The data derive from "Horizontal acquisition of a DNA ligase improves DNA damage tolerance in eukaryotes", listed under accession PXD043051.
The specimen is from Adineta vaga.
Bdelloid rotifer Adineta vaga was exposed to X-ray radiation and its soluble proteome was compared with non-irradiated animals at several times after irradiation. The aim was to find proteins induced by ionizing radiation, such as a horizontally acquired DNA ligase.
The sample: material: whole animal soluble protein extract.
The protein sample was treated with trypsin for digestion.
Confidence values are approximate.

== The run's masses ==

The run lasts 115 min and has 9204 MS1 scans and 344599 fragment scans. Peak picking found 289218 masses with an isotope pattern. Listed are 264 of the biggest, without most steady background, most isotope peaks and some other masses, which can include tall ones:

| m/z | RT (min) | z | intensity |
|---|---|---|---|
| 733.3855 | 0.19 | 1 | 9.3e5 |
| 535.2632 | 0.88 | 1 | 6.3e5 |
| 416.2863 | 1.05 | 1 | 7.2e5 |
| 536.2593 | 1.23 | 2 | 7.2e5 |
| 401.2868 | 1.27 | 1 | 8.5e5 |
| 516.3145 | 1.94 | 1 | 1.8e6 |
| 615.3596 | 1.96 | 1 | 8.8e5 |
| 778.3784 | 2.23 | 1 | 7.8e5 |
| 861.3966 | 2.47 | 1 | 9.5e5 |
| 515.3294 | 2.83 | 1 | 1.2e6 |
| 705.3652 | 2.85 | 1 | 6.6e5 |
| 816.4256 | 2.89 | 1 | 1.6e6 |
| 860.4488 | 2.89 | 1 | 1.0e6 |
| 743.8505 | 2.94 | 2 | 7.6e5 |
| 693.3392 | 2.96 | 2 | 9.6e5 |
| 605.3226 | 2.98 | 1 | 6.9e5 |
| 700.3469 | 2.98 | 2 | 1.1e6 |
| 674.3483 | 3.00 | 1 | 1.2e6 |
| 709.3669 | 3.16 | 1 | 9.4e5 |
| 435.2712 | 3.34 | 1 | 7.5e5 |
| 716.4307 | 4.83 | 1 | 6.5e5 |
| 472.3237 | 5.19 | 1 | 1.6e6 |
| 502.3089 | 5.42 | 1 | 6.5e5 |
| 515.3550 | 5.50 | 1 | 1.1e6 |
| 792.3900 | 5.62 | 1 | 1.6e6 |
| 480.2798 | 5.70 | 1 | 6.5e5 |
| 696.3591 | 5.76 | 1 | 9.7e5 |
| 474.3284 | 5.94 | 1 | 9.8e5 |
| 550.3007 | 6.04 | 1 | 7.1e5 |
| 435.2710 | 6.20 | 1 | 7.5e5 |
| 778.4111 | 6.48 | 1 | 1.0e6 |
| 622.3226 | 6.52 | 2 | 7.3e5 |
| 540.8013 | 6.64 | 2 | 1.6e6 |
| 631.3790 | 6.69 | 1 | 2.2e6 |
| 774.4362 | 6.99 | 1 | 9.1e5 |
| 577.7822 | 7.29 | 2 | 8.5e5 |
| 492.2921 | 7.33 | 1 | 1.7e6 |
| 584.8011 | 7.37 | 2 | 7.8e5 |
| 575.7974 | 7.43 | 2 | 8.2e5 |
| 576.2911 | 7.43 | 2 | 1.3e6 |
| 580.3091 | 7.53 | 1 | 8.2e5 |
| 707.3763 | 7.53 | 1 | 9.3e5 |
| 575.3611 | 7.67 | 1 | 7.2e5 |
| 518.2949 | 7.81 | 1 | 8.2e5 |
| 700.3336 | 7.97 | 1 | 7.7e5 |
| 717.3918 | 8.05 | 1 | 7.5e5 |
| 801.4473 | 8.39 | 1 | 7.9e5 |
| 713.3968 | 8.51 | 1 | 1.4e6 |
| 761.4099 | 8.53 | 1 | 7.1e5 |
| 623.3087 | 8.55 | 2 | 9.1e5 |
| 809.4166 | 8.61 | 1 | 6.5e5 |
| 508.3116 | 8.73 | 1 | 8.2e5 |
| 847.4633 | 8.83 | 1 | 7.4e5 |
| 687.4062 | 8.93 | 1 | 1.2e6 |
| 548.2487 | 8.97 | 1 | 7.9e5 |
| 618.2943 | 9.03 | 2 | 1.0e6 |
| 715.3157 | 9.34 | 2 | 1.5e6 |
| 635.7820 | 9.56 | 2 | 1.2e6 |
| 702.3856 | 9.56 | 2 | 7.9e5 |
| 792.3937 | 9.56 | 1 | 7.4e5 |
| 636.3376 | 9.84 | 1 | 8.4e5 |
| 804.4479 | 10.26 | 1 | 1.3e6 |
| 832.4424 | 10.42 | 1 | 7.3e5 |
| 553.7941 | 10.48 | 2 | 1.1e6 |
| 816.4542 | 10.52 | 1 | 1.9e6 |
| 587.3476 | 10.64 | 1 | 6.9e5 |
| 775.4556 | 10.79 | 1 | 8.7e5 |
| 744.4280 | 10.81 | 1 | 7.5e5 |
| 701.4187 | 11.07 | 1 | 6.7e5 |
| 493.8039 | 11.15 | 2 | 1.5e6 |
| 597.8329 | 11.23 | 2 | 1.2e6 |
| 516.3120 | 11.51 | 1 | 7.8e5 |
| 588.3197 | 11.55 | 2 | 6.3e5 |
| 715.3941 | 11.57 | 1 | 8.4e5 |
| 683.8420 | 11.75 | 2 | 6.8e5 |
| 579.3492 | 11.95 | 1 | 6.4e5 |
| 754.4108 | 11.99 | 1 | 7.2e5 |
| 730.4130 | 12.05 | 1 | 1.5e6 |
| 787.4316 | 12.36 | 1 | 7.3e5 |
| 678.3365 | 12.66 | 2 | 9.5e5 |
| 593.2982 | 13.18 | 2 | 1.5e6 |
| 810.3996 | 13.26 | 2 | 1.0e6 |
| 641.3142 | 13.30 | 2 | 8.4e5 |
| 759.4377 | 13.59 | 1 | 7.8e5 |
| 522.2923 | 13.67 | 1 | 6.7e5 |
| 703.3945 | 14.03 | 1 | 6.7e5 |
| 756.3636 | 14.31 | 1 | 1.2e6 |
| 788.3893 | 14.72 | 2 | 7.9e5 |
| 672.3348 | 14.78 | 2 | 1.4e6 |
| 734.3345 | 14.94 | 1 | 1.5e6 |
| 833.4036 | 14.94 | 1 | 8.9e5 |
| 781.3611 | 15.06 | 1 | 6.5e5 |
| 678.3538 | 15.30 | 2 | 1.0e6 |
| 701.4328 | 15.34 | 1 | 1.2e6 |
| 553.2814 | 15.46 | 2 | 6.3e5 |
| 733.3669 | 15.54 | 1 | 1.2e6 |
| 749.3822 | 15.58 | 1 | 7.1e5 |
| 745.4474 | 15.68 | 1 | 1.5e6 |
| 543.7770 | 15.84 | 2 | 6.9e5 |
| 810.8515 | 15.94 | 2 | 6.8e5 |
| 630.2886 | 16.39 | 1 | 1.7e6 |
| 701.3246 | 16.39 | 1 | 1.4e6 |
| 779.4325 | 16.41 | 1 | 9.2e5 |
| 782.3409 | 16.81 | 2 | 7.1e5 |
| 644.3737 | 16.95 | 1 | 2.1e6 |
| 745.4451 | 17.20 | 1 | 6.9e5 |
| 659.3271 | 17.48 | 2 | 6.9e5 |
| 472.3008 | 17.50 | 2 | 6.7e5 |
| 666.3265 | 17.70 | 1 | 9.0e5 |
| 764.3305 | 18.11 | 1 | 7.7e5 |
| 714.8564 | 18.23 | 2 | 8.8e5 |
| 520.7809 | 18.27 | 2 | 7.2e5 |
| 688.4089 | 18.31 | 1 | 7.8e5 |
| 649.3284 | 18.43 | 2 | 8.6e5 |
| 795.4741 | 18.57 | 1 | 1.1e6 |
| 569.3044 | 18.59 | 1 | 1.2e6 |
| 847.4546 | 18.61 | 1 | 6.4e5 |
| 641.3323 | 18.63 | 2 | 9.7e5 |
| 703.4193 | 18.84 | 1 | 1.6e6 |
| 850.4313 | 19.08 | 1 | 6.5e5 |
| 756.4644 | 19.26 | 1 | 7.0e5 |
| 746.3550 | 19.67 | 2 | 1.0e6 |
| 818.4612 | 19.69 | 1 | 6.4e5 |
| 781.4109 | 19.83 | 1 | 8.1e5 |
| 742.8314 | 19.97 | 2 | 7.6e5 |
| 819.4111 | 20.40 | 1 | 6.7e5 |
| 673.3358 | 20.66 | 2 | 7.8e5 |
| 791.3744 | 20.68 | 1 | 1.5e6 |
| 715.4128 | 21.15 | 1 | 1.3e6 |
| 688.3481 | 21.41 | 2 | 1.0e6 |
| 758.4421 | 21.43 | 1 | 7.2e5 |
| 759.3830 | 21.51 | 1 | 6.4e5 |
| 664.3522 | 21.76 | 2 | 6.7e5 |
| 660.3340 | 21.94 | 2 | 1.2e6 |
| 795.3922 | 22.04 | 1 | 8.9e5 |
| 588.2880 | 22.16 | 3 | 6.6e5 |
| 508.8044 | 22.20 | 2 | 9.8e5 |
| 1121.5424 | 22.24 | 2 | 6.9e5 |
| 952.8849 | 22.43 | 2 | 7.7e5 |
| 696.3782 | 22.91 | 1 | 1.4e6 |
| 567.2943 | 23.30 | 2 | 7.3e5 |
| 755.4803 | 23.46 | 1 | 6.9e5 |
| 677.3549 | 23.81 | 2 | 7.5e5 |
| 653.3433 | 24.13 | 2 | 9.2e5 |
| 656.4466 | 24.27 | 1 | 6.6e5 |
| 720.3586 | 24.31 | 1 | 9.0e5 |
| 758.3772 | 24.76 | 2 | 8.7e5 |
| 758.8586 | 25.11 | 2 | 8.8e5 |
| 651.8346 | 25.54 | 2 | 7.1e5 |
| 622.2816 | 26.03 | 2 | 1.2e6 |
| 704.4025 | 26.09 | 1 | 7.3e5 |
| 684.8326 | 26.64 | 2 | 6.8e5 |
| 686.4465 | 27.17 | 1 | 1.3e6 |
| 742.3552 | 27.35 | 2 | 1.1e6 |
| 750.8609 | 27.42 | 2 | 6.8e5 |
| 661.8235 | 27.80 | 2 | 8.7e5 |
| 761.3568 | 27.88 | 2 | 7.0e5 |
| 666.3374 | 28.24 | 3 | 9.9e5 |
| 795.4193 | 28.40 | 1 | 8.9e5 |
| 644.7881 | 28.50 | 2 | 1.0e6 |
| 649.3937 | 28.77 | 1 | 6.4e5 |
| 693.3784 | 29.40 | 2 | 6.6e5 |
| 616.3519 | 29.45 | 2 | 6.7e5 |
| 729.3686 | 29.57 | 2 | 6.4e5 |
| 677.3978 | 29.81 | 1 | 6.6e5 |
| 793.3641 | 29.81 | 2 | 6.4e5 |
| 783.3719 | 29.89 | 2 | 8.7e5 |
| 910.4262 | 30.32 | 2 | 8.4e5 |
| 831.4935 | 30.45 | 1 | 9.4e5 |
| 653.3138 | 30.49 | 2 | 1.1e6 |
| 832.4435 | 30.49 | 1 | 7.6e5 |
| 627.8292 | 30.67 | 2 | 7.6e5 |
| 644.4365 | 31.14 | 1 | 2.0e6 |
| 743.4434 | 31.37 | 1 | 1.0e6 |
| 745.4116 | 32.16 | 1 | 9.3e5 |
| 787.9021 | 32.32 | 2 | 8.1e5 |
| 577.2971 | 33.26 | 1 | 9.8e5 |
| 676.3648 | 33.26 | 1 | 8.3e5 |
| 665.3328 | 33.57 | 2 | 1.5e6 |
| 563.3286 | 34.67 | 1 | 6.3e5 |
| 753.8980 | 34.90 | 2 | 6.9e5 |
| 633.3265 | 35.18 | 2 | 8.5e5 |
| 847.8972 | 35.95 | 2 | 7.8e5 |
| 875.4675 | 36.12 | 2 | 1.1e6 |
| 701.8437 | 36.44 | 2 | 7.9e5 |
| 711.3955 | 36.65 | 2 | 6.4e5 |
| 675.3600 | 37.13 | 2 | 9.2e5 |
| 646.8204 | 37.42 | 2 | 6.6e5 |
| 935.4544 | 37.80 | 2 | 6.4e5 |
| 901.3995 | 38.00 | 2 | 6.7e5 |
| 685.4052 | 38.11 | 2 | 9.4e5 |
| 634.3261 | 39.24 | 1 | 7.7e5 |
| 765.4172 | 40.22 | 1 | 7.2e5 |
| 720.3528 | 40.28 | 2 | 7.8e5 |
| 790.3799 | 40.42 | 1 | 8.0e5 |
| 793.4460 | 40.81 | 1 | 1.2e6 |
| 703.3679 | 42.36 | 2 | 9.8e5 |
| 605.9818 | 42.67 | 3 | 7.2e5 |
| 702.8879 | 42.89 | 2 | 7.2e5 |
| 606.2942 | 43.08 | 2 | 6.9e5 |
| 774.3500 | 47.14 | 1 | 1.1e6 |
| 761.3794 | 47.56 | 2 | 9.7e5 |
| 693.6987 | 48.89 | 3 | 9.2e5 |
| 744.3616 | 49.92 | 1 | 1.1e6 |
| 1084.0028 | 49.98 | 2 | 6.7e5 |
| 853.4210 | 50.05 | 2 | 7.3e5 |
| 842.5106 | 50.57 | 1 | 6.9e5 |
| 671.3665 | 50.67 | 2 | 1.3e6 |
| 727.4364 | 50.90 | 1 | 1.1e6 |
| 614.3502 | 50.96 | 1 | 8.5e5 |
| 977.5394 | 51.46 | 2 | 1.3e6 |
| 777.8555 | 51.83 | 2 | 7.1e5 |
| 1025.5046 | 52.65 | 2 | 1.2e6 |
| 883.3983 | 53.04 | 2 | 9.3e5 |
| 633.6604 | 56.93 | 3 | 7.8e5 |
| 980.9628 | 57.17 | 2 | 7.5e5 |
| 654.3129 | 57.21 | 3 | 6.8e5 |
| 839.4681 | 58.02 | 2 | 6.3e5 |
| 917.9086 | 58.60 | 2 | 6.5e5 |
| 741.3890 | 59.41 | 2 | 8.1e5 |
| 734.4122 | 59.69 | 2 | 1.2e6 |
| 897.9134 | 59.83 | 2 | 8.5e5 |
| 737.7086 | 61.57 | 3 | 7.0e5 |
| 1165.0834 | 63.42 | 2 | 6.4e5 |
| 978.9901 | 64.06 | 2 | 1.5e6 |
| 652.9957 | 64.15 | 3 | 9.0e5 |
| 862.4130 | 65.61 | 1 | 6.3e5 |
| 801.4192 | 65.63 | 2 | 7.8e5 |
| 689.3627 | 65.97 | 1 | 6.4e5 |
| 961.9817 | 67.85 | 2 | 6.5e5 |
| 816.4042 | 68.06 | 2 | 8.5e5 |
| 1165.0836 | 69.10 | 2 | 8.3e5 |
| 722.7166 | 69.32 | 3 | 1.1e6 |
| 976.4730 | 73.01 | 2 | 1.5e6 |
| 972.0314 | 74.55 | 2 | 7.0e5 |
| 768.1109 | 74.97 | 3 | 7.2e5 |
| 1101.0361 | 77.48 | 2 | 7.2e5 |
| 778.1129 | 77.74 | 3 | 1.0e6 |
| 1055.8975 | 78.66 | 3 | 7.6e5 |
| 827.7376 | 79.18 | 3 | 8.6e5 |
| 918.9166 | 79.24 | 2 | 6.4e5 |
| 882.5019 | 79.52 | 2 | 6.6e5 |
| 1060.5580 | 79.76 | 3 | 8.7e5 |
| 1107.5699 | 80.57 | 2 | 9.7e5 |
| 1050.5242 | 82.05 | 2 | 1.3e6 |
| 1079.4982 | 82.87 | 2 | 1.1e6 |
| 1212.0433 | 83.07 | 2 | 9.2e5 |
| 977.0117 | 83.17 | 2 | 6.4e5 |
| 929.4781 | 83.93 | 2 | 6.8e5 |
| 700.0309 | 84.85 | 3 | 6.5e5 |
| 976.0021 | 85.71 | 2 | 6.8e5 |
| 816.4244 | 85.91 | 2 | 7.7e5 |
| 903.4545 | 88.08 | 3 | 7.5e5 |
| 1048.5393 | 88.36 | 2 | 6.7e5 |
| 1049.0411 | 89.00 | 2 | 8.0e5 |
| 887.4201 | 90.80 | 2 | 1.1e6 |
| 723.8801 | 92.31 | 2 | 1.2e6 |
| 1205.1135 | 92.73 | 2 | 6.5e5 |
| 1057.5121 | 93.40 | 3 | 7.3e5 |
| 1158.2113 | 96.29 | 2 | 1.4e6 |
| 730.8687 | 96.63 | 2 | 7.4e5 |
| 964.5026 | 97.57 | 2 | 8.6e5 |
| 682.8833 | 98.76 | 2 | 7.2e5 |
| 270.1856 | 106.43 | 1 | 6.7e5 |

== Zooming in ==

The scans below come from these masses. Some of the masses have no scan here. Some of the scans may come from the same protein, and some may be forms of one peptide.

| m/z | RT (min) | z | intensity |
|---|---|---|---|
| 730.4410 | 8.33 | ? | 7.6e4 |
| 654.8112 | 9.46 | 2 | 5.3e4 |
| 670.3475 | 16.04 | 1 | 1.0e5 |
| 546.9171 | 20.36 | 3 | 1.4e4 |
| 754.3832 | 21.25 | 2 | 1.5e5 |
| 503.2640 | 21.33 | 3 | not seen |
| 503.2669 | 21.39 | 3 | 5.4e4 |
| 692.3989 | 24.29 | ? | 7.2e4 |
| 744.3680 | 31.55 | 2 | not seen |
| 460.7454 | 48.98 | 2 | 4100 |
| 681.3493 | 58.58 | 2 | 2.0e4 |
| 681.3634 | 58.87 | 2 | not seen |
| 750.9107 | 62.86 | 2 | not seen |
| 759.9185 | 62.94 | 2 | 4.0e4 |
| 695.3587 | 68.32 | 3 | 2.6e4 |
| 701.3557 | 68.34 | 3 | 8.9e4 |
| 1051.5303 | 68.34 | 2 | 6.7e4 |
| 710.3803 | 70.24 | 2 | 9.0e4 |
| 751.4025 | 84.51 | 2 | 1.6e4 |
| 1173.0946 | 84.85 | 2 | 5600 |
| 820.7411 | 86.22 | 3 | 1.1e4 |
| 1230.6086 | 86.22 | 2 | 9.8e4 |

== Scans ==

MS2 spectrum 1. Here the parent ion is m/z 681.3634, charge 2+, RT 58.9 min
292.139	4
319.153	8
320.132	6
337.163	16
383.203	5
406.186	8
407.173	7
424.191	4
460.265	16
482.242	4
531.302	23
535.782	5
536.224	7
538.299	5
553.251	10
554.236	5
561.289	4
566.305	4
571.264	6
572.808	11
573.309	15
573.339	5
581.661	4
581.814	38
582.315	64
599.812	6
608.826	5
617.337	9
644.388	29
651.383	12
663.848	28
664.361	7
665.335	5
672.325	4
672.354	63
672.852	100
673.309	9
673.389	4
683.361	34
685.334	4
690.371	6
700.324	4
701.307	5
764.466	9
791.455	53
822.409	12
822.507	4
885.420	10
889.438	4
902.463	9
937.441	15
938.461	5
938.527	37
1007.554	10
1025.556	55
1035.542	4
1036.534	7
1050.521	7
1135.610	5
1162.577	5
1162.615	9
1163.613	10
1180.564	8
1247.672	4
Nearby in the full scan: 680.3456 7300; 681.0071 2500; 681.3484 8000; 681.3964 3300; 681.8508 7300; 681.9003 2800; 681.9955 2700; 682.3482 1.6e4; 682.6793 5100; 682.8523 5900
First choice: no confident match

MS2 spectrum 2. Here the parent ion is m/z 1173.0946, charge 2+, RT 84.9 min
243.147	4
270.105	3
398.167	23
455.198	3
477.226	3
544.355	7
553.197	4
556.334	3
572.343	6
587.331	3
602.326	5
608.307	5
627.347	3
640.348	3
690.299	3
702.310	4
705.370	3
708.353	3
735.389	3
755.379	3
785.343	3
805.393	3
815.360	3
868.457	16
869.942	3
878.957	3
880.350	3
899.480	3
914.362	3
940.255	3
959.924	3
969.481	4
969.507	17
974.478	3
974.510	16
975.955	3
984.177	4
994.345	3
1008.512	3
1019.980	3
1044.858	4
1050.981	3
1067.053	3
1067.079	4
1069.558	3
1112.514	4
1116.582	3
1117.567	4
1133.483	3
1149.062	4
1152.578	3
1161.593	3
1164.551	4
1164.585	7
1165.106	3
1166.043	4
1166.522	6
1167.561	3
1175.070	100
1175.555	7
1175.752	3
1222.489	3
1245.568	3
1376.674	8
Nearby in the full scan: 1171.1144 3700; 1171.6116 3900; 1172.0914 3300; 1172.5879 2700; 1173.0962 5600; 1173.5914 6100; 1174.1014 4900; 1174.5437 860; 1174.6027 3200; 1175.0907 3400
First choice: DPGQPLFLTPYIESGQIDQAR
Confidence: favoured
From: a variant or close relative of Carboxypeptidase (EDS130_LOCUS4799, A0A813SSW8, Adineta ricciae), if the peptide is right
Annotation: 270.105 is b3 | 398.167 is b4 | 572.343 is internal PLFLT | 602.326 is y5 | 608.307 is b6 | 640.348 is internal PGQPLF | 755.379 is b7 | 868.457 is b8 | 969.507 is b9 | 974.510 is y17++ | 1067.053 is y19++ | 1116.582 is y10 | 1164.585 is precursor-NH3++ | 1376.674 is y12

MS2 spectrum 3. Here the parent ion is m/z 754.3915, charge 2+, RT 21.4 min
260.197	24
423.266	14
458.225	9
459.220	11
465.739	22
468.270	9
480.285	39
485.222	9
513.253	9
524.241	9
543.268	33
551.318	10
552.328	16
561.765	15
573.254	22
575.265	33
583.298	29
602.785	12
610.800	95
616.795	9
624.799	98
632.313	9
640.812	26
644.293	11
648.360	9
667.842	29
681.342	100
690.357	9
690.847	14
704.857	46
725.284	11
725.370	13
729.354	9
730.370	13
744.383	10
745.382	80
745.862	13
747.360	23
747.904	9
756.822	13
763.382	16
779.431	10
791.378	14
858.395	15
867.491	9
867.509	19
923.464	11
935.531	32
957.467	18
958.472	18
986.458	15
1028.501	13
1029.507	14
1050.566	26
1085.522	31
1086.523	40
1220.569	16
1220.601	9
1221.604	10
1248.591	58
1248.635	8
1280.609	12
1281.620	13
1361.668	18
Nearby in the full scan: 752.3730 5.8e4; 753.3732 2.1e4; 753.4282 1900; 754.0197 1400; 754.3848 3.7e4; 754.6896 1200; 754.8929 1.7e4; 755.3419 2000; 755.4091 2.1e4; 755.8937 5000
First choice: VKDDDREVAGYIK
Confidence: secure
From: a variant or close relative of Carboxypeptidase (EDS130_LOCUS4799, A0A813SSW8, Adineta ricciae)
Annotation: 260.197 is y2 | 423.266 is y3 | 458.225 is b4 | 468.270 is y8++ | 480.285 is y4 | 543.268 is b10++ | 551.318 is y5 | 573.254 is b5 | 583.298 is y10++ | 624.799 is b11++ | 640.812 is y11++ | 681.342 is b12++ | 704.857 is y12++ | 729.354 is b6 | 745.382 is precursor-H2O++ | 779.431 is y7 | 858.395 is b7 | 935.531 is y8 | 957.467 is b8 | 958.472 is b8 iso1 | 1028.501 is b9 | 1029.507 is b9 iso1 | 1050.566 is y9 | 1085.522 is b10 | 1086.523 is b10 iso1 | 1220.601 is a11 | 1221.604 is a11 iso1 | 1248.591 is b11 | 1280.609 is y11 | 1281.620 is y11 iso1 | 1361.668 is b12

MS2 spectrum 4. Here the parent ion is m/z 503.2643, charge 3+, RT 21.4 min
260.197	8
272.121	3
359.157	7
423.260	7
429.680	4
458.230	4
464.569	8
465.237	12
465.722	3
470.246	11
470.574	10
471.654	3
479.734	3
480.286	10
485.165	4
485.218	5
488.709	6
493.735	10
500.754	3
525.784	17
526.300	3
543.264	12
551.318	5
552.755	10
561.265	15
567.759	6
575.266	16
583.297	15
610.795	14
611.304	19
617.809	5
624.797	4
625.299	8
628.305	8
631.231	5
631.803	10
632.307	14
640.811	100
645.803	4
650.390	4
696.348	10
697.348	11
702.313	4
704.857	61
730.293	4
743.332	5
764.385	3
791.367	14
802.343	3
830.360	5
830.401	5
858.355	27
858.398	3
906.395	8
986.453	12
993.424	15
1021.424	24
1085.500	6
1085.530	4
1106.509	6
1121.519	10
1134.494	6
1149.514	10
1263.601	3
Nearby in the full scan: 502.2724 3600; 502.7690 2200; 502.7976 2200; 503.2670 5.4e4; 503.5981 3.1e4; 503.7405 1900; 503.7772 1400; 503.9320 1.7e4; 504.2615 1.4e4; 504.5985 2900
The same neutral mass as scan 3, at another charge and at about the same time. Recurring here: scan 3's b11++, y2, y3, y4, y5, y10++, y11++ and y12++.
First choice: VKDDDREVAGYIK
Confidence: secure
From: a variant or close relative of Carboxypeptidase (EDS130_LOCUS4799, A0A813SSW8, Adineta ricciae)
Annotation: 260.197 is y2 | 359.157 is internal KDD | 423.260 is y3 | 458.230 is b4 | 480.286 is y4 | 525.784 is y9++ | 543.264 is b10++ | 551.318 is y5 | 583.297 is y10++ | 624.797 is b11++ | 631.803 is y11-H2O++ | 632.307 is y11-NH3++ | 640.811 is y11++ | 650.390 is y6 | 696.348 is y12-NH3++ | 704.857 is y12++ | 830.401 is a7 | 858.398 is b7 | 1085.530 is b10 | 1263.601 is y11-NH3

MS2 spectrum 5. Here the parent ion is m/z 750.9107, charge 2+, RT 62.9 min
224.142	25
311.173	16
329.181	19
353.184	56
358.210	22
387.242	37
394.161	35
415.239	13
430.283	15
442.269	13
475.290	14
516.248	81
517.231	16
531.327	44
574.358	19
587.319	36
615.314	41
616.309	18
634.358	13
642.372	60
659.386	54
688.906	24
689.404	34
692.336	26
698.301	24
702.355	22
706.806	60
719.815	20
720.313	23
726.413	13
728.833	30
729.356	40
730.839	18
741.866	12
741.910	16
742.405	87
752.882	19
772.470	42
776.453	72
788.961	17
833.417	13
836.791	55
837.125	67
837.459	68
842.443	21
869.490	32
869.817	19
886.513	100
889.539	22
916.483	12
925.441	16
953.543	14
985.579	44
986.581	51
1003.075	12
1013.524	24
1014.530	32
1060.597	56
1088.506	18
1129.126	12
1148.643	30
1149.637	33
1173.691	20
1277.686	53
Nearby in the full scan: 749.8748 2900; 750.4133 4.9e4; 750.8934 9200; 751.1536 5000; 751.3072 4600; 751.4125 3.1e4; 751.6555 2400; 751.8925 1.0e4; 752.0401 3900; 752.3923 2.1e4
First choice: QLE(-h2o)YVNLQTALAR
Confidence: uncertain
From: Carboxypeptidase (EDS130_LOCUS4799, A0A813SSW8, Adineta ricciae), if the peptide is right
Annotation: 224.142 is b2-H2O | 353.184 is b3 | 430.283 is y4 | 516.248 is b4 | 531.327 is y5 | 587.319 is a5 | 615.314 is b5 | 659.386 is y6 | 729.356 is b6 | 741.910 is precursor-H2O++ | 742.405 is precursor-NH3++ | 772.470 is y7 | 842.443 is b7 | 869.490 is y8-NH3 | 886.513 is y8 | 985.579 is y9 | 986.581 is y9 iso1 | 1148.643 is y10 | 1149.637 is y10 iso1

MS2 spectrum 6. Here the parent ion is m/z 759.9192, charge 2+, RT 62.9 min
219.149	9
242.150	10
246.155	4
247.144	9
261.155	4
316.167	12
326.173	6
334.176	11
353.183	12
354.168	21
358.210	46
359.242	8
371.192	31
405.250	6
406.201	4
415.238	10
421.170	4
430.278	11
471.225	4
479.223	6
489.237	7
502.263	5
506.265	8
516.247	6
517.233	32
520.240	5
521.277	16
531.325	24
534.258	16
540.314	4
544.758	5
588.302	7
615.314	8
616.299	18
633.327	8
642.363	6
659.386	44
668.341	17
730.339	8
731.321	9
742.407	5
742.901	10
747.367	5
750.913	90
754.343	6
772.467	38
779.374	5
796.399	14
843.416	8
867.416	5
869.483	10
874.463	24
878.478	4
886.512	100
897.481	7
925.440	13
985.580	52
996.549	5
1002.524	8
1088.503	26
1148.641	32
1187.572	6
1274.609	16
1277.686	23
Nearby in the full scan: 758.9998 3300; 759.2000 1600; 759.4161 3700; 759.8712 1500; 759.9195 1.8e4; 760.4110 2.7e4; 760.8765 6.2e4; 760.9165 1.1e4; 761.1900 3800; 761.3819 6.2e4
First choice: QLEYVNLQTALAR
Confidence: secure
From: Carboxypeptidase (EDS130_LOCUS4799, A0A813SSW8, Adineta ricciae)
Annotation: 242.150 is b2 | 246.155 is y2 | 353.183 is b3-H2O | 354.168 is b3-NH3 | 359.242 is y3 | 371.192 is b3 | 406.201 is internal LEY | 430.278 is y4 | 506.265 is a4 | 516.247 is b4-H2O | 517.233 is b4-NH3 | 531.325 is y5 | 534.258 is b4 | 615.314 is b5-H2O | 616.299 is b5-NH3 | 633.327 is b5 | 642.363 is y6-NH3 | 659.386 is y6 | 730.339 is b6-NH3 | 747.367 is b6 | 750.913 is precursor-H2O++ | 772.467 is y7 | 843.416 is b7-NH3 | 869.483 is y8-NH3 | 886.512 is y8 | 985.580 is y9 | 1148.641 is y10 | 1277.686 is y11
Likely interfering peptide: FVSVYEQFYPGGK/2 at m/z 760.88, with 247.144 is b2 | 261.155 is y3 | 334.176 is b3 | 358.210 is y4 | 668.341 is y6 | 796.399 is y7 | 925.440 is y8 | 1088.503 is y9 | 1187.572 is y10 | 1274.609 is y11

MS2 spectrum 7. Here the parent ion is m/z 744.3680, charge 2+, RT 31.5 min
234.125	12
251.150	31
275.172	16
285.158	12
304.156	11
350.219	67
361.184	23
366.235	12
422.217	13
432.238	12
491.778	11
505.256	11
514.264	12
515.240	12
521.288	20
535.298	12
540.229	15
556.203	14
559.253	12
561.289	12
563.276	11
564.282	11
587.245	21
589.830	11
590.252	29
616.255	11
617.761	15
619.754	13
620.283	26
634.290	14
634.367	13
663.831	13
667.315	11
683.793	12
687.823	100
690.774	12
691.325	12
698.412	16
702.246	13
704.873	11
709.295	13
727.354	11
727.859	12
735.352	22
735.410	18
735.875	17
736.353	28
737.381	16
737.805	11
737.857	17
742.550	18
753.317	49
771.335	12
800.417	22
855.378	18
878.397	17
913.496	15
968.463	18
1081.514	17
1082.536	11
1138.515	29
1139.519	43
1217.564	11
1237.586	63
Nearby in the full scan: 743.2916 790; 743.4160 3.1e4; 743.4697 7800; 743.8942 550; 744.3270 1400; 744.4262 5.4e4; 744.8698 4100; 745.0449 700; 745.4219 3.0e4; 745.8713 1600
First choice: IHVGNLTYNDGER
Confidence: secure
From: Carboxypeptidase (EDS130_LOCUS4799, A0A813SSW8, Adineta ricciae)
Annotation: 251.150 is b2 | 285.158 is internal GNL | 304.156 is y2 | 350.219 is b3 | 361.184 is y3 | 521.288 is b5 | 564.282 is b10++ | 590.252 is y5 | 634.367 is b6 | 687.823 is y12++ | 735.352 is precursor-H2O++ | 735.410 is b7 | 753.317 is y6 | 1138.515 is y10 | 1237.586 is y11

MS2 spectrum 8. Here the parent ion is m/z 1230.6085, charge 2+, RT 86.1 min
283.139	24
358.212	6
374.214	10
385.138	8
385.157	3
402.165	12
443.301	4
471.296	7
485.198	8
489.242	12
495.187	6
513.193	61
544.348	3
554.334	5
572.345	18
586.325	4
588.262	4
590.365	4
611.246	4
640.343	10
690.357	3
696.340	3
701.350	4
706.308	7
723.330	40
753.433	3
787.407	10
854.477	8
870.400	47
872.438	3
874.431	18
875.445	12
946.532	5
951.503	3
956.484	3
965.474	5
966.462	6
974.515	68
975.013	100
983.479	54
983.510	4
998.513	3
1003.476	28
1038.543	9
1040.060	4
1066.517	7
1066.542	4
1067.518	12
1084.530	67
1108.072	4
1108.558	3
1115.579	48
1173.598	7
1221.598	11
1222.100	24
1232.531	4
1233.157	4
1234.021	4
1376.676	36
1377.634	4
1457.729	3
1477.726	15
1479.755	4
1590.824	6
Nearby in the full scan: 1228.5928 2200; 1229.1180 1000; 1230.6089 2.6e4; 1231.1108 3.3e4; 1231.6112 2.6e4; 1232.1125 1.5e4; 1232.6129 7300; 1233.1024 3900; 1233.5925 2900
First choice: DDPGQPLFLTPYIESGQIDQAR
Confidence: secure
From: a variant or close relative of Carboxypeptidase (EDS130_LOCUS4799, A0A813SSW8, Adineta ricciae)
Annotation: 283.139 is internal PGQ | 358.212 is internal PLF | 374.214 is y3 | 385.138 is b4 | 402.165 is internal ESGQ | 471.296 is internal PLFL | 485.198 is a5 | 489.242 is y4 | 495.187 is b5-H2O | 513.193 is b5 | 572.345 is internal PLFLT | 640.343 is internal PGQPLF | 706.308 is b7-NH3 | 723.330 is b7 | 787.407 is y7 | 870.400 is b8 | 874.431 is y8 | 965.474 is b9-H2O | 966.462 is b9-NH3 | 974.515 is y17++ | 975.013 is y17++ iso1 | 983.479 is b9 | 1003.476 is y9 | 1038.543 is y18++ | 1066.517 is b10-H2O | 1067.518 is b10-NH3 | 1084.530 is b10 | 1115.579 is y20++ | 1221.598 is precursor-H2O++ | 1222.100 is precursor-NH3++ | 1376.676 is y12 | 1457.729 is b13 | 1477.726 is y13 | 1590.824 is y14

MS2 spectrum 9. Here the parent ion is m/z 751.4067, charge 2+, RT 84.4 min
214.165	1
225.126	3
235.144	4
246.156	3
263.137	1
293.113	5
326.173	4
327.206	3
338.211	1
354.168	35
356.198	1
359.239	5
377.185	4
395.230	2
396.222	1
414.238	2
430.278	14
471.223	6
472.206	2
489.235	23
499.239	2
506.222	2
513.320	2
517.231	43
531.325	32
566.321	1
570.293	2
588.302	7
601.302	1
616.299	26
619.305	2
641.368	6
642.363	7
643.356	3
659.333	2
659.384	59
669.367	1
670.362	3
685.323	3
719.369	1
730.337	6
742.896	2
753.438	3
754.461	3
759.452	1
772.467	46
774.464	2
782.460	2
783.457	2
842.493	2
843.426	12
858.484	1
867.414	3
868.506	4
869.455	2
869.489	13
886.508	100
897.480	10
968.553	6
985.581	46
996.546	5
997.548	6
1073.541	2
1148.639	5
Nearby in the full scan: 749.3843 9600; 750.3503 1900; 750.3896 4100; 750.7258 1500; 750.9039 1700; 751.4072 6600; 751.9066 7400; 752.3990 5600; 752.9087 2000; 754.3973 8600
Compared with scan 6, this peptide measures about 17.03 Da lighter. The peaks in common include scan 6's y3, y4, y5, y6, y7, y8, y9 and y10. Moved by the same mass: scan 6's b2 to 225.126, b3 to 354.168, b4 to 517.231, b5 to 616.299, b6 to 730.337.
First choice: (pyro)-QLEYVNLQTALAR
Confidence: secure
From: Carboxypeptidase (EDS130_LOCUS4799, A0A813SSW8, Adineta ricciae)
Annotation: 225.126 is b2 | 246.156 is y2 | 293.113 is internal EY | 326.173 is a3 | 354.168 is b3 | 359.239 is y3 | 377.185 is internal YVN | 414.238 is internal LQTA | 430.278 is y4 | 489.235 is a4 | 506.222 is internal EYVN | 513.320 is y5-H2O | 517.231 is b4 | 531.325 is y5 | 588.302 is a5 | 616.299 is b5 | 641.368 is y6-H2O | 642.363 is y6-NH3 | 659.384 is y6 | 730.337 is b6 | 742.896 is precursor-NH3++ | 754.461 is y7-H2O | 772.467 is y7 | 843.426 is b7 | 868.506 is y8-H2O | 869.489 is y8-NH3 | 886.508 is y8 | 968.553 is y9-NH3 | 985.581 is y9 | 1148.639 is y10

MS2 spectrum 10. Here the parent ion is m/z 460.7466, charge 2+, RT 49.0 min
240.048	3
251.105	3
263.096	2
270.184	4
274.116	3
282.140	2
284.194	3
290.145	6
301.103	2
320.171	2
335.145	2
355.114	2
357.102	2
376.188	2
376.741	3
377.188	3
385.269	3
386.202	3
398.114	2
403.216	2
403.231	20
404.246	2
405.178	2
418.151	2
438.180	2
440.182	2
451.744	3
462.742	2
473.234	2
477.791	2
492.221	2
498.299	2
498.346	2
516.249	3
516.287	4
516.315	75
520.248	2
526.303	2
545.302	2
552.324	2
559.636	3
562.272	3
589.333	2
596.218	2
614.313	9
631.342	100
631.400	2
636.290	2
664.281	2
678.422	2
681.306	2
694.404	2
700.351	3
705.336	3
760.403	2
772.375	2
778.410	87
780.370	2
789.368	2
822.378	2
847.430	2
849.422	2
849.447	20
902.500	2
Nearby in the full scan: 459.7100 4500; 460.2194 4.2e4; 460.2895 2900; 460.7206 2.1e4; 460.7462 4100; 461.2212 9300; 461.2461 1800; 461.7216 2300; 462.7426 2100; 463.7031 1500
First choice: AAFDLIDR
Confidence: secure
From: Carboxypeptidase (EDS130_LOCUS4799, A0A813SSW8, Adineta ricciae)
Annotation: 376.188 is internal FDL | 386.202 is y3-NH3 | 403.231 is y3 | 405.178 is b4 | 451.744 is precursor-H2O++ | 498.299 is y4-H2O | 516.315 is y4 | 614.313 is y5-NH3 | 631.342 is b6 | 760.403 is y6-H2O | 778.410 is y6 | 849.447 is y7

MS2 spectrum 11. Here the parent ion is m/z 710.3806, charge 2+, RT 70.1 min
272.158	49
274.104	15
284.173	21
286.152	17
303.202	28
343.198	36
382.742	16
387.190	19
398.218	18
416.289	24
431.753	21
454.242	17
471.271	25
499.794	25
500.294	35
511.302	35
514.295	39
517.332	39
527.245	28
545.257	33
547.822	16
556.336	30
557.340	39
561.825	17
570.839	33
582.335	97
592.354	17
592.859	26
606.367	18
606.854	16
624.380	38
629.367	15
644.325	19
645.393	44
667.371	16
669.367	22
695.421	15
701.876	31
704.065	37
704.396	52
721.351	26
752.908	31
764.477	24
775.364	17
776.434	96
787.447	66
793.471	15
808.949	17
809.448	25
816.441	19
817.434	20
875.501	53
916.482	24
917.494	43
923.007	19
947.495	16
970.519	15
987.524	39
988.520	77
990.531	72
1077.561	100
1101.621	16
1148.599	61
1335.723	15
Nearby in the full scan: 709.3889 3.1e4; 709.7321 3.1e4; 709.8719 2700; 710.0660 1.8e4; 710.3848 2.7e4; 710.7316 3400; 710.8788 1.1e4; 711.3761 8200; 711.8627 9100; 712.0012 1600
First choice: TGLASDVMQTIVGK
Confidence: secure
From: a variant or close relative of Carboxypeptidase (EDS130_LOCUS4799, A0A813SSW8, Adineta ricciae)
Annotation: 272.158 is b3 | 274.104 is internal ASD | 303.202 is y3 | 343.198 is b4 | 387.190 is internal LASD | 416.289 is y4 | 517.332 is y5 | 527.245 is b6-H2O | 545.257 is b6 | 644.325 is b7 | 645.393 is y6 | 775.364 is b8 | 776.434 is y7 | 875.501 is y8 | 990.531 is y9 | 1077.561 is y10 | 1148.599 is y11
Likely interfering peptide: ERPAKPISFLAEYLLNHK/3 at m/z 709.40, with 284.173 is y2 | 286.152 is b2 | 398.218 is y3 | 454.242 is b4 | 511.302 is y4 | 582.335 is b5 | 624.380 is y5 | 787.447 is y6 | 987.524 is y8

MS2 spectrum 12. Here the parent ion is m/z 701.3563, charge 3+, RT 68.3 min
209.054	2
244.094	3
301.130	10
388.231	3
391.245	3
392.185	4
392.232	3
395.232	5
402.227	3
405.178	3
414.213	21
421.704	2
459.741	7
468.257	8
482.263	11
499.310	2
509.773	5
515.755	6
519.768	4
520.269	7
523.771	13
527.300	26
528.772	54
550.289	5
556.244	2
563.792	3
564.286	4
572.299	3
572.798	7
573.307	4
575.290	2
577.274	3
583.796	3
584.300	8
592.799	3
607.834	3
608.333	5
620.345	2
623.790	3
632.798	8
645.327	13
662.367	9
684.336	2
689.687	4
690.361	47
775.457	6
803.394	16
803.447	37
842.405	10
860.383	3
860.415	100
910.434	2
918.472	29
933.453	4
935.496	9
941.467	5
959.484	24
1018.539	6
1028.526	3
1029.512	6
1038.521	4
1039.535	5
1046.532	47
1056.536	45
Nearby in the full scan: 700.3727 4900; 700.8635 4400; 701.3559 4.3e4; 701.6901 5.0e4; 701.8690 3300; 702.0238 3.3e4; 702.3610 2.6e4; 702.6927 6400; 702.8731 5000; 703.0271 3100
First choice: YHLLYIDQPVGTGYSFTK
Confidence: secure
From: Carboxypeptidase (EDS130_LOCUS4799, A0A813SSW8, Adineta ricciae)
Annotation: 244.094 is internal DQ | 301.130 is b2 | 392.185 is internal YID | 395.232 is y3 | 402.227 is b6++ | 414.213 is b3 | 421.704 is y8-H2O++ | 459.741 is b7++ | 482.263 is y4 | 519.768 is y10-H2O++ | 523.771 is b8++ | 527.300 is b4 | 528.772 is y10++ | 572.299 is b9++ | 583.796 is y11-H2O++ | 592.799 is y11++ | 645.327 is y5 | 662.367 is a5 | 684.336 is y6-H2O | 690.361 is b5 | 775.457 is a6 | 803.394 is y7 | 803.447 is b6 | 842.405 is y8-H2O | 860.415 is y8 | 918.472 is b7 | 941.467 is y9-H2O | 959.484 is y9 | 1018.539 is a8 | 1028.526 is b8-H2O | 1029.512 is b8-NH3 | 1038.521 is y10-H2O | 1046.532 is b8 | 1056.536 is y10

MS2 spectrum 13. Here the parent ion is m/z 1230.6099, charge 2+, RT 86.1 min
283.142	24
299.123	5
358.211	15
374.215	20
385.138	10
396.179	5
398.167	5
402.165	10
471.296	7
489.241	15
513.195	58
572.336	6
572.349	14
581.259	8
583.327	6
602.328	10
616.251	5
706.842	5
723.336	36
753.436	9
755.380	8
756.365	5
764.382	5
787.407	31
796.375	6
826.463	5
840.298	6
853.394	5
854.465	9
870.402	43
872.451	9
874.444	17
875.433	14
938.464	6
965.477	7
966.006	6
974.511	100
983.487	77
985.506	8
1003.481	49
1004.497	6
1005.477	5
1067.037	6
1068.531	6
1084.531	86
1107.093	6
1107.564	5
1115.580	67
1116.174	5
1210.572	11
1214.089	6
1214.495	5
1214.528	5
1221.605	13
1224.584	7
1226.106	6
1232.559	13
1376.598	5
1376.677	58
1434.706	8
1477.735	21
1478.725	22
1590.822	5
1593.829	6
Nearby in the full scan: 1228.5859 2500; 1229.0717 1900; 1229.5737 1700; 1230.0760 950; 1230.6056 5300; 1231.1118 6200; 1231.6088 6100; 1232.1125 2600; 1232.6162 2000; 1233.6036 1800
Same precursor as scan 8 and at about the same time. Recurring here: that scan's y7, y8, y9, y12, y13, y14, y17++ and y20++.
First choice: DDPGQPLFLTPYIESGQIDQAR
Confidence: secure
From: a variant or close relative of Carboxypeptidase (EDS130_LOCUS4799, A0A813SSW8, Adineta ricciae)
Annotation: 283.142 is internal PGQ | 358.211 is internal PLF | 374.215 is y3 | 385.138 is b4 | 398.167 is internal DPGQ | 402.165 is internal ESGQ | 471.296 is internal PLFL | 489.241 is y4 | 513.195 is b5 | 572.349 is internal PLFLT | 602.328 is y5 | 723.336 is b7 | 787.407 is y7 | 870.402 is b8 | 874.444 is y8 | 965.477 is b9-H2O | 966.006 is y17-NH3++ | 974.511 is y17++ | 983.487 is b9 | 1003.481 is y9 | 1067.037 is y19++ | 1084.531 is b10 | 1115.580 is y20++ | 1221.605 is precursor-H2O++ | 1376.677 is y12 | 1477.735 is y13 | 1590.822 is y14

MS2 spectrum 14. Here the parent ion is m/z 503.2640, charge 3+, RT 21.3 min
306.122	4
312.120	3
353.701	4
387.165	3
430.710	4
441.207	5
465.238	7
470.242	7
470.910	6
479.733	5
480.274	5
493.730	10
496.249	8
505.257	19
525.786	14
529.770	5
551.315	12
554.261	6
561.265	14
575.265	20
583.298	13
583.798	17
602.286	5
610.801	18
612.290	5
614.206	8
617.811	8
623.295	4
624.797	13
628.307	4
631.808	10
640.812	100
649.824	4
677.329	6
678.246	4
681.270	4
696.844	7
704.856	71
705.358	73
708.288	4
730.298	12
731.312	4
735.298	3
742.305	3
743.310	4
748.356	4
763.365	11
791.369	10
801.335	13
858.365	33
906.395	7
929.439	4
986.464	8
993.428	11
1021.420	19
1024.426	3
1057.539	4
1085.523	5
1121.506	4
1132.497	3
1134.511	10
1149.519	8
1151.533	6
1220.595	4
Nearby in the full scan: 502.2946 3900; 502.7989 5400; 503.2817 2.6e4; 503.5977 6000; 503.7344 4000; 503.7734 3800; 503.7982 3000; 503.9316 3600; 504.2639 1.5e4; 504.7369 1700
The same precursor as scan 4 and at about the same time. Shared peaks include that scan's b10, b11++, y4, y5, y9++, y10++, y11++ and y12++.
First choice: VKDDDREVAGYIK
Confidence: secure
From: a variant or close relative of Carboxypeptidase (EDS130_LOCUS4799, A0A813SSW8, Adineta ricciae)
Annotation: 387.165 is internal DDR | 470.242 is y12+++ | 480.274 is y4 | 525.786 is y9++ | 551.315 is y5 | 583.298 is y10++ | 583.798 is y10++ iso1 | 624.797 is b11++ | 631.808 is y11-H2O++ | 640.812 is y11++ | 704.856 is y12++ | 705.358 is y12++ iso1 | 1085.523 is b10

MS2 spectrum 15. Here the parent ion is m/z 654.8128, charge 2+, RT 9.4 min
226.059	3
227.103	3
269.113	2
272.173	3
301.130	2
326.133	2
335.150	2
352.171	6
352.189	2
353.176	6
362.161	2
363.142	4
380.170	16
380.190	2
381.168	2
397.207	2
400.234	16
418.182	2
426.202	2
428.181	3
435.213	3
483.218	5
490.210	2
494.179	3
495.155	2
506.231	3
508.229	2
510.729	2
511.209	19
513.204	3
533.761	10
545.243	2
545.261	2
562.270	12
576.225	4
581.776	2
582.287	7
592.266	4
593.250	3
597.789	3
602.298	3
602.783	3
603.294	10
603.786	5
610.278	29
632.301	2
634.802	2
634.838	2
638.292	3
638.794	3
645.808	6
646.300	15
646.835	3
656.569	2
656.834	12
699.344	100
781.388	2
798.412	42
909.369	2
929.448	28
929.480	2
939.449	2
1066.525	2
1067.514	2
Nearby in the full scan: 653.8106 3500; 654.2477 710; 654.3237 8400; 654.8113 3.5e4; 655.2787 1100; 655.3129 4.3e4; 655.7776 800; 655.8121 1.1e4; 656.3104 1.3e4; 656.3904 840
First choice: NAGHMVP(ox)ADQPR
Confidence: uncertain
From: Carboxypeptidase (EDS130_LOCUS4799, A0A813SSW8, Adineta ricciae), if the peptide is right
Annotation: 272.173 is y2 | 352.171 is a4 | 362.161 is b7++ | 363.142 is b4-NH3 | 380.170 is b4 | 400.234 is y3 | 428.181 is internal P(ox)ADQ | 494.179 is b5-NH3 | 511.209 is b5 | 533.761 is y9++ | 562.270 is y10++ | 582.287 is a6 | 592.266 is b6-H2O | 593.250 is b6-NH3 | 597.789 is y11++ | 610.278 is b6 | 645.808 is precursor-H2O++ | 646.300 is precursor-NH3++ | 699.344 is y6 | 781.388 is y7-NH3 | 798.412 is y7 | 929.448 is y8 | 1066.525 is y9

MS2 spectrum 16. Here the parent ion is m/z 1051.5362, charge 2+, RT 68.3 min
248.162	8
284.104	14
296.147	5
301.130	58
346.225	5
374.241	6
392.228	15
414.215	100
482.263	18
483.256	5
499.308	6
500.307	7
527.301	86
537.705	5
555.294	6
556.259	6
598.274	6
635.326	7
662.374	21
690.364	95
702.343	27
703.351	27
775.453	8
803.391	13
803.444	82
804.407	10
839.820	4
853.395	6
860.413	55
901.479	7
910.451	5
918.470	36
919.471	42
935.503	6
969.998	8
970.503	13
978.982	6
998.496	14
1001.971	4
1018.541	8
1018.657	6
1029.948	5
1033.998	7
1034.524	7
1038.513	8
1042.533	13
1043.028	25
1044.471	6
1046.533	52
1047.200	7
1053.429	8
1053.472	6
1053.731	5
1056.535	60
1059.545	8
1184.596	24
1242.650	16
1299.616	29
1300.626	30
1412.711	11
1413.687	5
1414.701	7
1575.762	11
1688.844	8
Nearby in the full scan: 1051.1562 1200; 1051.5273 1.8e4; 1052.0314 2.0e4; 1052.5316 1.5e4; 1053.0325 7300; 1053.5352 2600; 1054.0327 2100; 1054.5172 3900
Same neutral mass as scan 12, at another charge and at about the same time. Shared peaks include scan 12's b5, b6, b7, b8, y4, y7, y8 and y10.
First choice: YHLLYIDQPVGTGYSFTK
Confidence: secure
From: Carboxypeptidase (EDS130_LOCUS4799, A0A813SSW8, Adineta ricciae)
Annotation: 248.162 is y2 | 301.130 is b2 | 414.215 is b3 | 482.263 is y4 | 527.301 is b4 | 690.364 is b5 | 702.343 is y6 | 775.453 is a6 | 803.391 is y7 | 803.444 is b6 | 860.413 is y8 | 901.479 is y16++ | 918.470 is b7 | 919.471 is b7 iso1 | 969.998 is y17++ | 970.503 is y17++ iso1 | 1018.541 is a8 | 1038.513 is y10-H2O | 1042.533 is precursor-H2O++ | 1043.028 is precursor-NH3++ | 1046.533 is b8 | 1056.535 is y10 | 1184.596 is y11 | 1242.650 is b10 | 1299.616 is y12 | 1300.626 is y12 iso1 | 1412.711 is y13 | 1575.762 is y14 | 1688.844 is y15

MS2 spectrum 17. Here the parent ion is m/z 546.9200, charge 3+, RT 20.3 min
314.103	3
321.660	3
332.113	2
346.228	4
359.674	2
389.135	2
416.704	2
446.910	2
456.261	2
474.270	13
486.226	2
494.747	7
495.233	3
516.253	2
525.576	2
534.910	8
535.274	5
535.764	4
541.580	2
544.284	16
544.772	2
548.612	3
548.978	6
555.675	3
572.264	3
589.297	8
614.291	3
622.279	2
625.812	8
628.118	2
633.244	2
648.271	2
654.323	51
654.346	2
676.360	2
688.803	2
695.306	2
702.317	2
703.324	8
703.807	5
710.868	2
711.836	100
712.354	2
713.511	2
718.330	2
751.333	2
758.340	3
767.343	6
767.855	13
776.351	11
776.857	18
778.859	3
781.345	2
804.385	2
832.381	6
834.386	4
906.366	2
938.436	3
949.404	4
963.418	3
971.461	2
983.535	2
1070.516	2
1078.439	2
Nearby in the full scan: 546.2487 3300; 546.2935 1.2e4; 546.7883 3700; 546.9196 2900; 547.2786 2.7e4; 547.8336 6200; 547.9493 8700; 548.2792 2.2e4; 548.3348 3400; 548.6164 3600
First choice: unassigned

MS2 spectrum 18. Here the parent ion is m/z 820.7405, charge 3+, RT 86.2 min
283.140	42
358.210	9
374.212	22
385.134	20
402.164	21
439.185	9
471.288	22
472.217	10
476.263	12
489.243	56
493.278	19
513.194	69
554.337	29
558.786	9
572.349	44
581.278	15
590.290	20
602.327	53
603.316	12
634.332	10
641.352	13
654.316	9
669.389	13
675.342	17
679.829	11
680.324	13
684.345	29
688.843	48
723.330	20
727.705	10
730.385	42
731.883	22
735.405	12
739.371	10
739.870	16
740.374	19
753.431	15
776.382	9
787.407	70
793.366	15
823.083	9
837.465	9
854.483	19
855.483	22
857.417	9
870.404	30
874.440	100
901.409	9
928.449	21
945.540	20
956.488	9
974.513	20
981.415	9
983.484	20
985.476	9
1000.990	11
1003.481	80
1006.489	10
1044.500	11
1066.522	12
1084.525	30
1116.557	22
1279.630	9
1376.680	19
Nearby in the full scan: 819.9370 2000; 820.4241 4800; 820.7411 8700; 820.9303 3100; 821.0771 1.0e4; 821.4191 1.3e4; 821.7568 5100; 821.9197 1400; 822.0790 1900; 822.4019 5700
Same neutral mass as scan 8, in a different charge state and at about the same time. Shared peaks include scan 8's b10, y3, y4, y7, y8, y9, y12 and y17++.
First choice: DDPGQPLFLTPYIESGQIDQAR
Confidence: secure
From: a variant or close relative of Carboxypeptidase (EDS130_LOCUS4799, A0A813SSW8, Adineta ricciae)
Annotation: 283.140 is internal PGQ | 358.210 is internal PLF | 374.212 is y3 | 385.134 is b4 | 402.164 is internal ESGQ | 472.217 is y4-NH3 | 489.243 is y4 | 493.278 is internal PGQPL | 513.194 is b5 | 558.786 is y10++ | 572.349 is internal PLFLT | 602.327 is y5 | 688.843 is y12++ | 723.330 is b7 | 730.385 is y6 | 739.371 is y13++ | 739.870 is y13++ iso1 | 740.374 is y13++ iso2 | 787.407 is y7 | 857.417 is y8-NH3 | 870.404 is b8 | 874.440 is y8 | 974.513 is y17++ | 983.484 is b9 | 985.476 is y9-H2O | 1003.481 is y9 | 1066.522 is b10-H2O | 1084.525 is b10 | 1116.557 is y10 | 1279.630 is y11 | 1376.680 is y12

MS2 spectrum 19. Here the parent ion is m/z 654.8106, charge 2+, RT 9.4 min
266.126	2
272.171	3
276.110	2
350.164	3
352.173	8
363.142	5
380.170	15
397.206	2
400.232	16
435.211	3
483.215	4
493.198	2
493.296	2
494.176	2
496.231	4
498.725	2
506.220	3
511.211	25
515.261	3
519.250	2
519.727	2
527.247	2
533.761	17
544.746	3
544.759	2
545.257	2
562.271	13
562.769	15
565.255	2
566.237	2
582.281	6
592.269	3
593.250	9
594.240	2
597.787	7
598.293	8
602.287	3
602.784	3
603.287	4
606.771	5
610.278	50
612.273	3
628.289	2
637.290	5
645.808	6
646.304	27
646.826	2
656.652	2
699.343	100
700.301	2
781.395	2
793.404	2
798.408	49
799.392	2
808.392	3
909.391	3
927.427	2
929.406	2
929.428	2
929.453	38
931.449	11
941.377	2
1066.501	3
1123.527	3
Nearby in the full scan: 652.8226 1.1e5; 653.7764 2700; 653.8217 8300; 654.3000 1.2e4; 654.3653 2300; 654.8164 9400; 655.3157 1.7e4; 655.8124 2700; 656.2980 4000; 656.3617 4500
First choice: NAGHMVP(ox)ADQPR
Confidence: favoured
From: Carboxypeptidase (EDS130_LOCUS4799, A0A813SSW8, Adineta ricciae), if the peptide is right
Annotation: 266.126 is internal AGH | 272.171 is y2 | 352.173 is a4 | 363.142 is b4-NH3 | 380.170 is b4 | 400.232 is y3 | 483.215 is a5 | 493.198 is b5-H2O | 494.176 is b5-NH3 | 511.211 is b5 | 515.261 is y4 | 533.761 is y9++ | 562.271 is y10++ | 562.769 is y10++ iso1 | 582.281 is a6 | 592.269 is b6-H2O | 593.250 is b6-NH3 | 597.787 is y11++ | 598.293 is y11++ iso1 | 610.278 is b6 | 645.808 is precursor-H2O++ | 646.304 is precursor-NH3++ | 699.343 is y6 | 781.395 is y7-NH3 | 798.408 is y7 | 909.391 is b9 | 929.453 is y8 | 1066.501 is y9 | 1123.527 is y10

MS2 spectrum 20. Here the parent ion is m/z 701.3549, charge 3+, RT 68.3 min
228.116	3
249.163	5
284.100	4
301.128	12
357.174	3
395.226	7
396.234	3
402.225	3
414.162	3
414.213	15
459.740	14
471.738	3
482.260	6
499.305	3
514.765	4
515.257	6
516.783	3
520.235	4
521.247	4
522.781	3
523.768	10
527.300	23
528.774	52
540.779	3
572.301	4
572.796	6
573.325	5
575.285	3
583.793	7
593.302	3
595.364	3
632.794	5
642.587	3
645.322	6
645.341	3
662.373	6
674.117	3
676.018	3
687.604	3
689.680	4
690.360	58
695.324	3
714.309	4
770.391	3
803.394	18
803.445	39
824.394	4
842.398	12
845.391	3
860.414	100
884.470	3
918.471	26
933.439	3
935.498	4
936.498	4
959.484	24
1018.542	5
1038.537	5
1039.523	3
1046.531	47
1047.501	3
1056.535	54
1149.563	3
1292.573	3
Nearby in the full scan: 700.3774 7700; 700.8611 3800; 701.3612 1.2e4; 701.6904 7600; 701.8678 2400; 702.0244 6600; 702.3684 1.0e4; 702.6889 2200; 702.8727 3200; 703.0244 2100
Same precursor as scan 12 and at about the same time. Recurring here: that scan's y3, y4, y5, y7, y8, y9, y10 and y10++.
First choice: YHLLYIDQPVGTGYSFTK
Confidence: secure
From: Carboxypeptidase (EDS130_LOCUS4799, A0A813SSW8, Adineta ricciae)
Annotation: 301.128 is b2 | 357.174 is internal IDQ | 395.226 is y3 | 402.225 is b6++ | 414.213 is b3 | 459.740 is b7++ | 482.260 is y4 | 499.305 is a4 | 514.765 is b8-H2O++ | 515.257 is b8-NH3++ | 523.768 is b8++ | 527.300 is b4 | 528.774 is y10++ | 575.285 is internal PVGTGY | 583.793 is y11-H2O++ | 645.322 is y5 | 690.360 is b5 | 803.394 is y7 | 803.445 is b6 | 842.398 is y8-H2O | 860.414 is y8 | 918.471 is b7 | 959.484 is y9 | 1046.531 is b8 | 1056.535 is y10

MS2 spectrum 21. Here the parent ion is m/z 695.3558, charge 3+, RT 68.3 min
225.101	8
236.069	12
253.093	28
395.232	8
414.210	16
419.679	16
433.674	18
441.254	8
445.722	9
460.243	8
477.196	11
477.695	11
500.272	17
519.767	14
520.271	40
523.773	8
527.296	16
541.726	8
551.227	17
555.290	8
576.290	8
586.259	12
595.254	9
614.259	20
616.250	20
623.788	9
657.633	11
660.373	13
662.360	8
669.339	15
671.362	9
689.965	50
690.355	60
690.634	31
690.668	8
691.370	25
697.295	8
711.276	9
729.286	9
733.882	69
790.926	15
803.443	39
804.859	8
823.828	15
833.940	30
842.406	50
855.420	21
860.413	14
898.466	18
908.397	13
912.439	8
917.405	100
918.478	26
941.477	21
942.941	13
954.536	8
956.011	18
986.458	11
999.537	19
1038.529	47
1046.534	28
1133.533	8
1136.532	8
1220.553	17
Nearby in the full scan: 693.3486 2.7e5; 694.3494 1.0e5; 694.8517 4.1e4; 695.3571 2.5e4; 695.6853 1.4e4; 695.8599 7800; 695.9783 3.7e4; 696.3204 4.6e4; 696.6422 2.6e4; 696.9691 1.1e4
First choice: YHLLYIDQPVGT(-h2o)GYSFTK
Confidence: uncertain
Other possibilities: YHLLYIDQPVGTGYS(-h2o)FTK - outside chance; YHLLYIDQPVGTGYSFT(-h2o)K - outside chance
From: Carboxypeptidase (EDS130_LOCUS4799, A0A813SSW8, Adineta ricciae)
Annotation (best match): 395.232 is y3 | 414.210 is b3 | 519.767 is y10++ | 523.773 is b8++ | 527.296 is b4 | 690.355 is b5 | 803.443 is b6 | 842.406 is y8 | 918.478 is b7 | 941.477 is y9 | 1038.529 is y10 | 1046.534 is b8

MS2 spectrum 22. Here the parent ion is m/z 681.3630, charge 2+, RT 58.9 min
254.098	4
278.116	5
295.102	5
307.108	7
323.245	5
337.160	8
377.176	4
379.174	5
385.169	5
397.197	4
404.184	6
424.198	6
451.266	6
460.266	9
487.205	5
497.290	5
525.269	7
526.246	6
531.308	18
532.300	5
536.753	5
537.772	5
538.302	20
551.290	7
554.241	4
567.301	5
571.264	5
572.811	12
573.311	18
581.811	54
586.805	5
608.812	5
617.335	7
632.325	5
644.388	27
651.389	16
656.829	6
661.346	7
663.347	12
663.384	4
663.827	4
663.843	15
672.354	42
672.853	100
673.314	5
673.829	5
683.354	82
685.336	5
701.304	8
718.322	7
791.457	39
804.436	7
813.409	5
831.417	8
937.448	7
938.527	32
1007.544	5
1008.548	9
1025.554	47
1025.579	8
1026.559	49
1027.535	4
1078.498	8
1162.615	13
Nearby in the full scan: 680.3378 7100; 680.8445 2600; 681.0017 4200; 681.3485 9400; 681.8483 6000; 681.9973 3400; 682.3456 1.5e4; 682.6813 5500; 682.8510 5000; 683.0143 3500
First choice: none found

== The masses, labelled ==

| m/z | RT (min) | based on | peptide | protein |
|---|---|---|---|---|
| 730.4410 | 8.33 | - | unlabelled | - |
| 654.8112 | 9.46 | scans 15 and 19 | NAGHMVP(ox)ADQPR (uncertain) | Carboxypeptidase (A0A813SSW8), if the peptide is right |
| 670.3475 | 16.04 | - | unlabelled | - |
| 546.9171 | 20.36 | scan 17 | unlabelled | - |
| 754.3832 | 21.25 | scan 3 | VKDDDREVAGYIK | a variant or close relative of Carboxypeptidase (A0A813SSW8) |
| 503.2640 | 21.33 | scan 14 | VKDDDREVAGYIK | a variant or close relative of Carboxypeptidase (A0A813SSW8) |
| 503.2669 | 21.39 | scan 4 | VKDDDREVAGYIK | a variant or close relative of Carboxypeptidase (A0A813SSW8) |
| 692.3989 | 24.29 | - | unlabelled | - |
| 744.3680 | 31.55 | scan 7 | IHVGNLTYNDGER | Carboxypeptidase (A0A813SSW8) |
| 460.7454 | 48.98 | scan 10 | AAFDLIDR | Carboxypeptidase (A0A813SSW8) |
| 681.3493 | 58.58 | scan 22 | unlabelled | - |
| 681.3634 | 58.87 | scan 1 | unlabelled | - |
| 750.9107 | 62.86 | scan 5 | QLE(-h2o)YVNLQTALAR (uncertain) | Carboxypeptidase (A0A813SSW8), if the peptide is right |
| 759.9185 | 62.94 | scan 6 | QLEYVNLQTALAR | Carboxypeptidase (A0A813SSW8) |
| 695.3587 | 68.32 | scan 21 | YHLLYIDQPVGT(-h2o)GYSFTK (site uncertain) | Carboxypeptidase (A0A813SSW8) |
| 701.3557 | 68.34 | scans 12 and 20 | YHLLYIDQPVGTGYSFTK | Carboxypeptidase (A0A813SSW8) |
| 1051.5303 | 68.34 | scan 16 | YHLLYIDQPVGTGYSFTK | Carboxypeptidase (A0A813SSW8) |
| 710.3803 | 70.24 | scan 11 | TGLASDVMQTIVGK | a variant or close relative of Carboxypeptidase (A0A813SSW8) |
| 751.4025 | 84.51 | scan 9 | (pyro)-QLEYVNLQTALAR | Carboxypeptidase (A0A813SSW8) |
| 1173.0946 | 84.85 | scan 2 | DPGQPLFLTPYIESGQIDQAR (uncertain) | a variant or close relative of Carboxypeptidase (A0A813SSW8), if the peptide is right |
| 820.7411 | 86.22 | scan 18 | DDPGQPLFLTPYIESGQIDQAR | a variant or close relative of Carboxypeptidase (A0A813SSW8) |
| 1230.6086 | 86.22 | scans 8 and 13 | DDPGQPLFLTPYIESGQIDQAR | a variant or close relative of Carboxypeptidase (A0A813SSW8) |

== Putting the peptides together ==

- Scans 3, 4, 6, 7, 8, 9, 10, 11, 12, 13, 14, 16, 18, 20 and 21: 7 peptides of Carboxypeptidase (EDS130_LOCUS4799, A0A813SSW8, Adineta ricciae) or of its close relatives. Scans 2, 5, 15 and 19 may belong here too.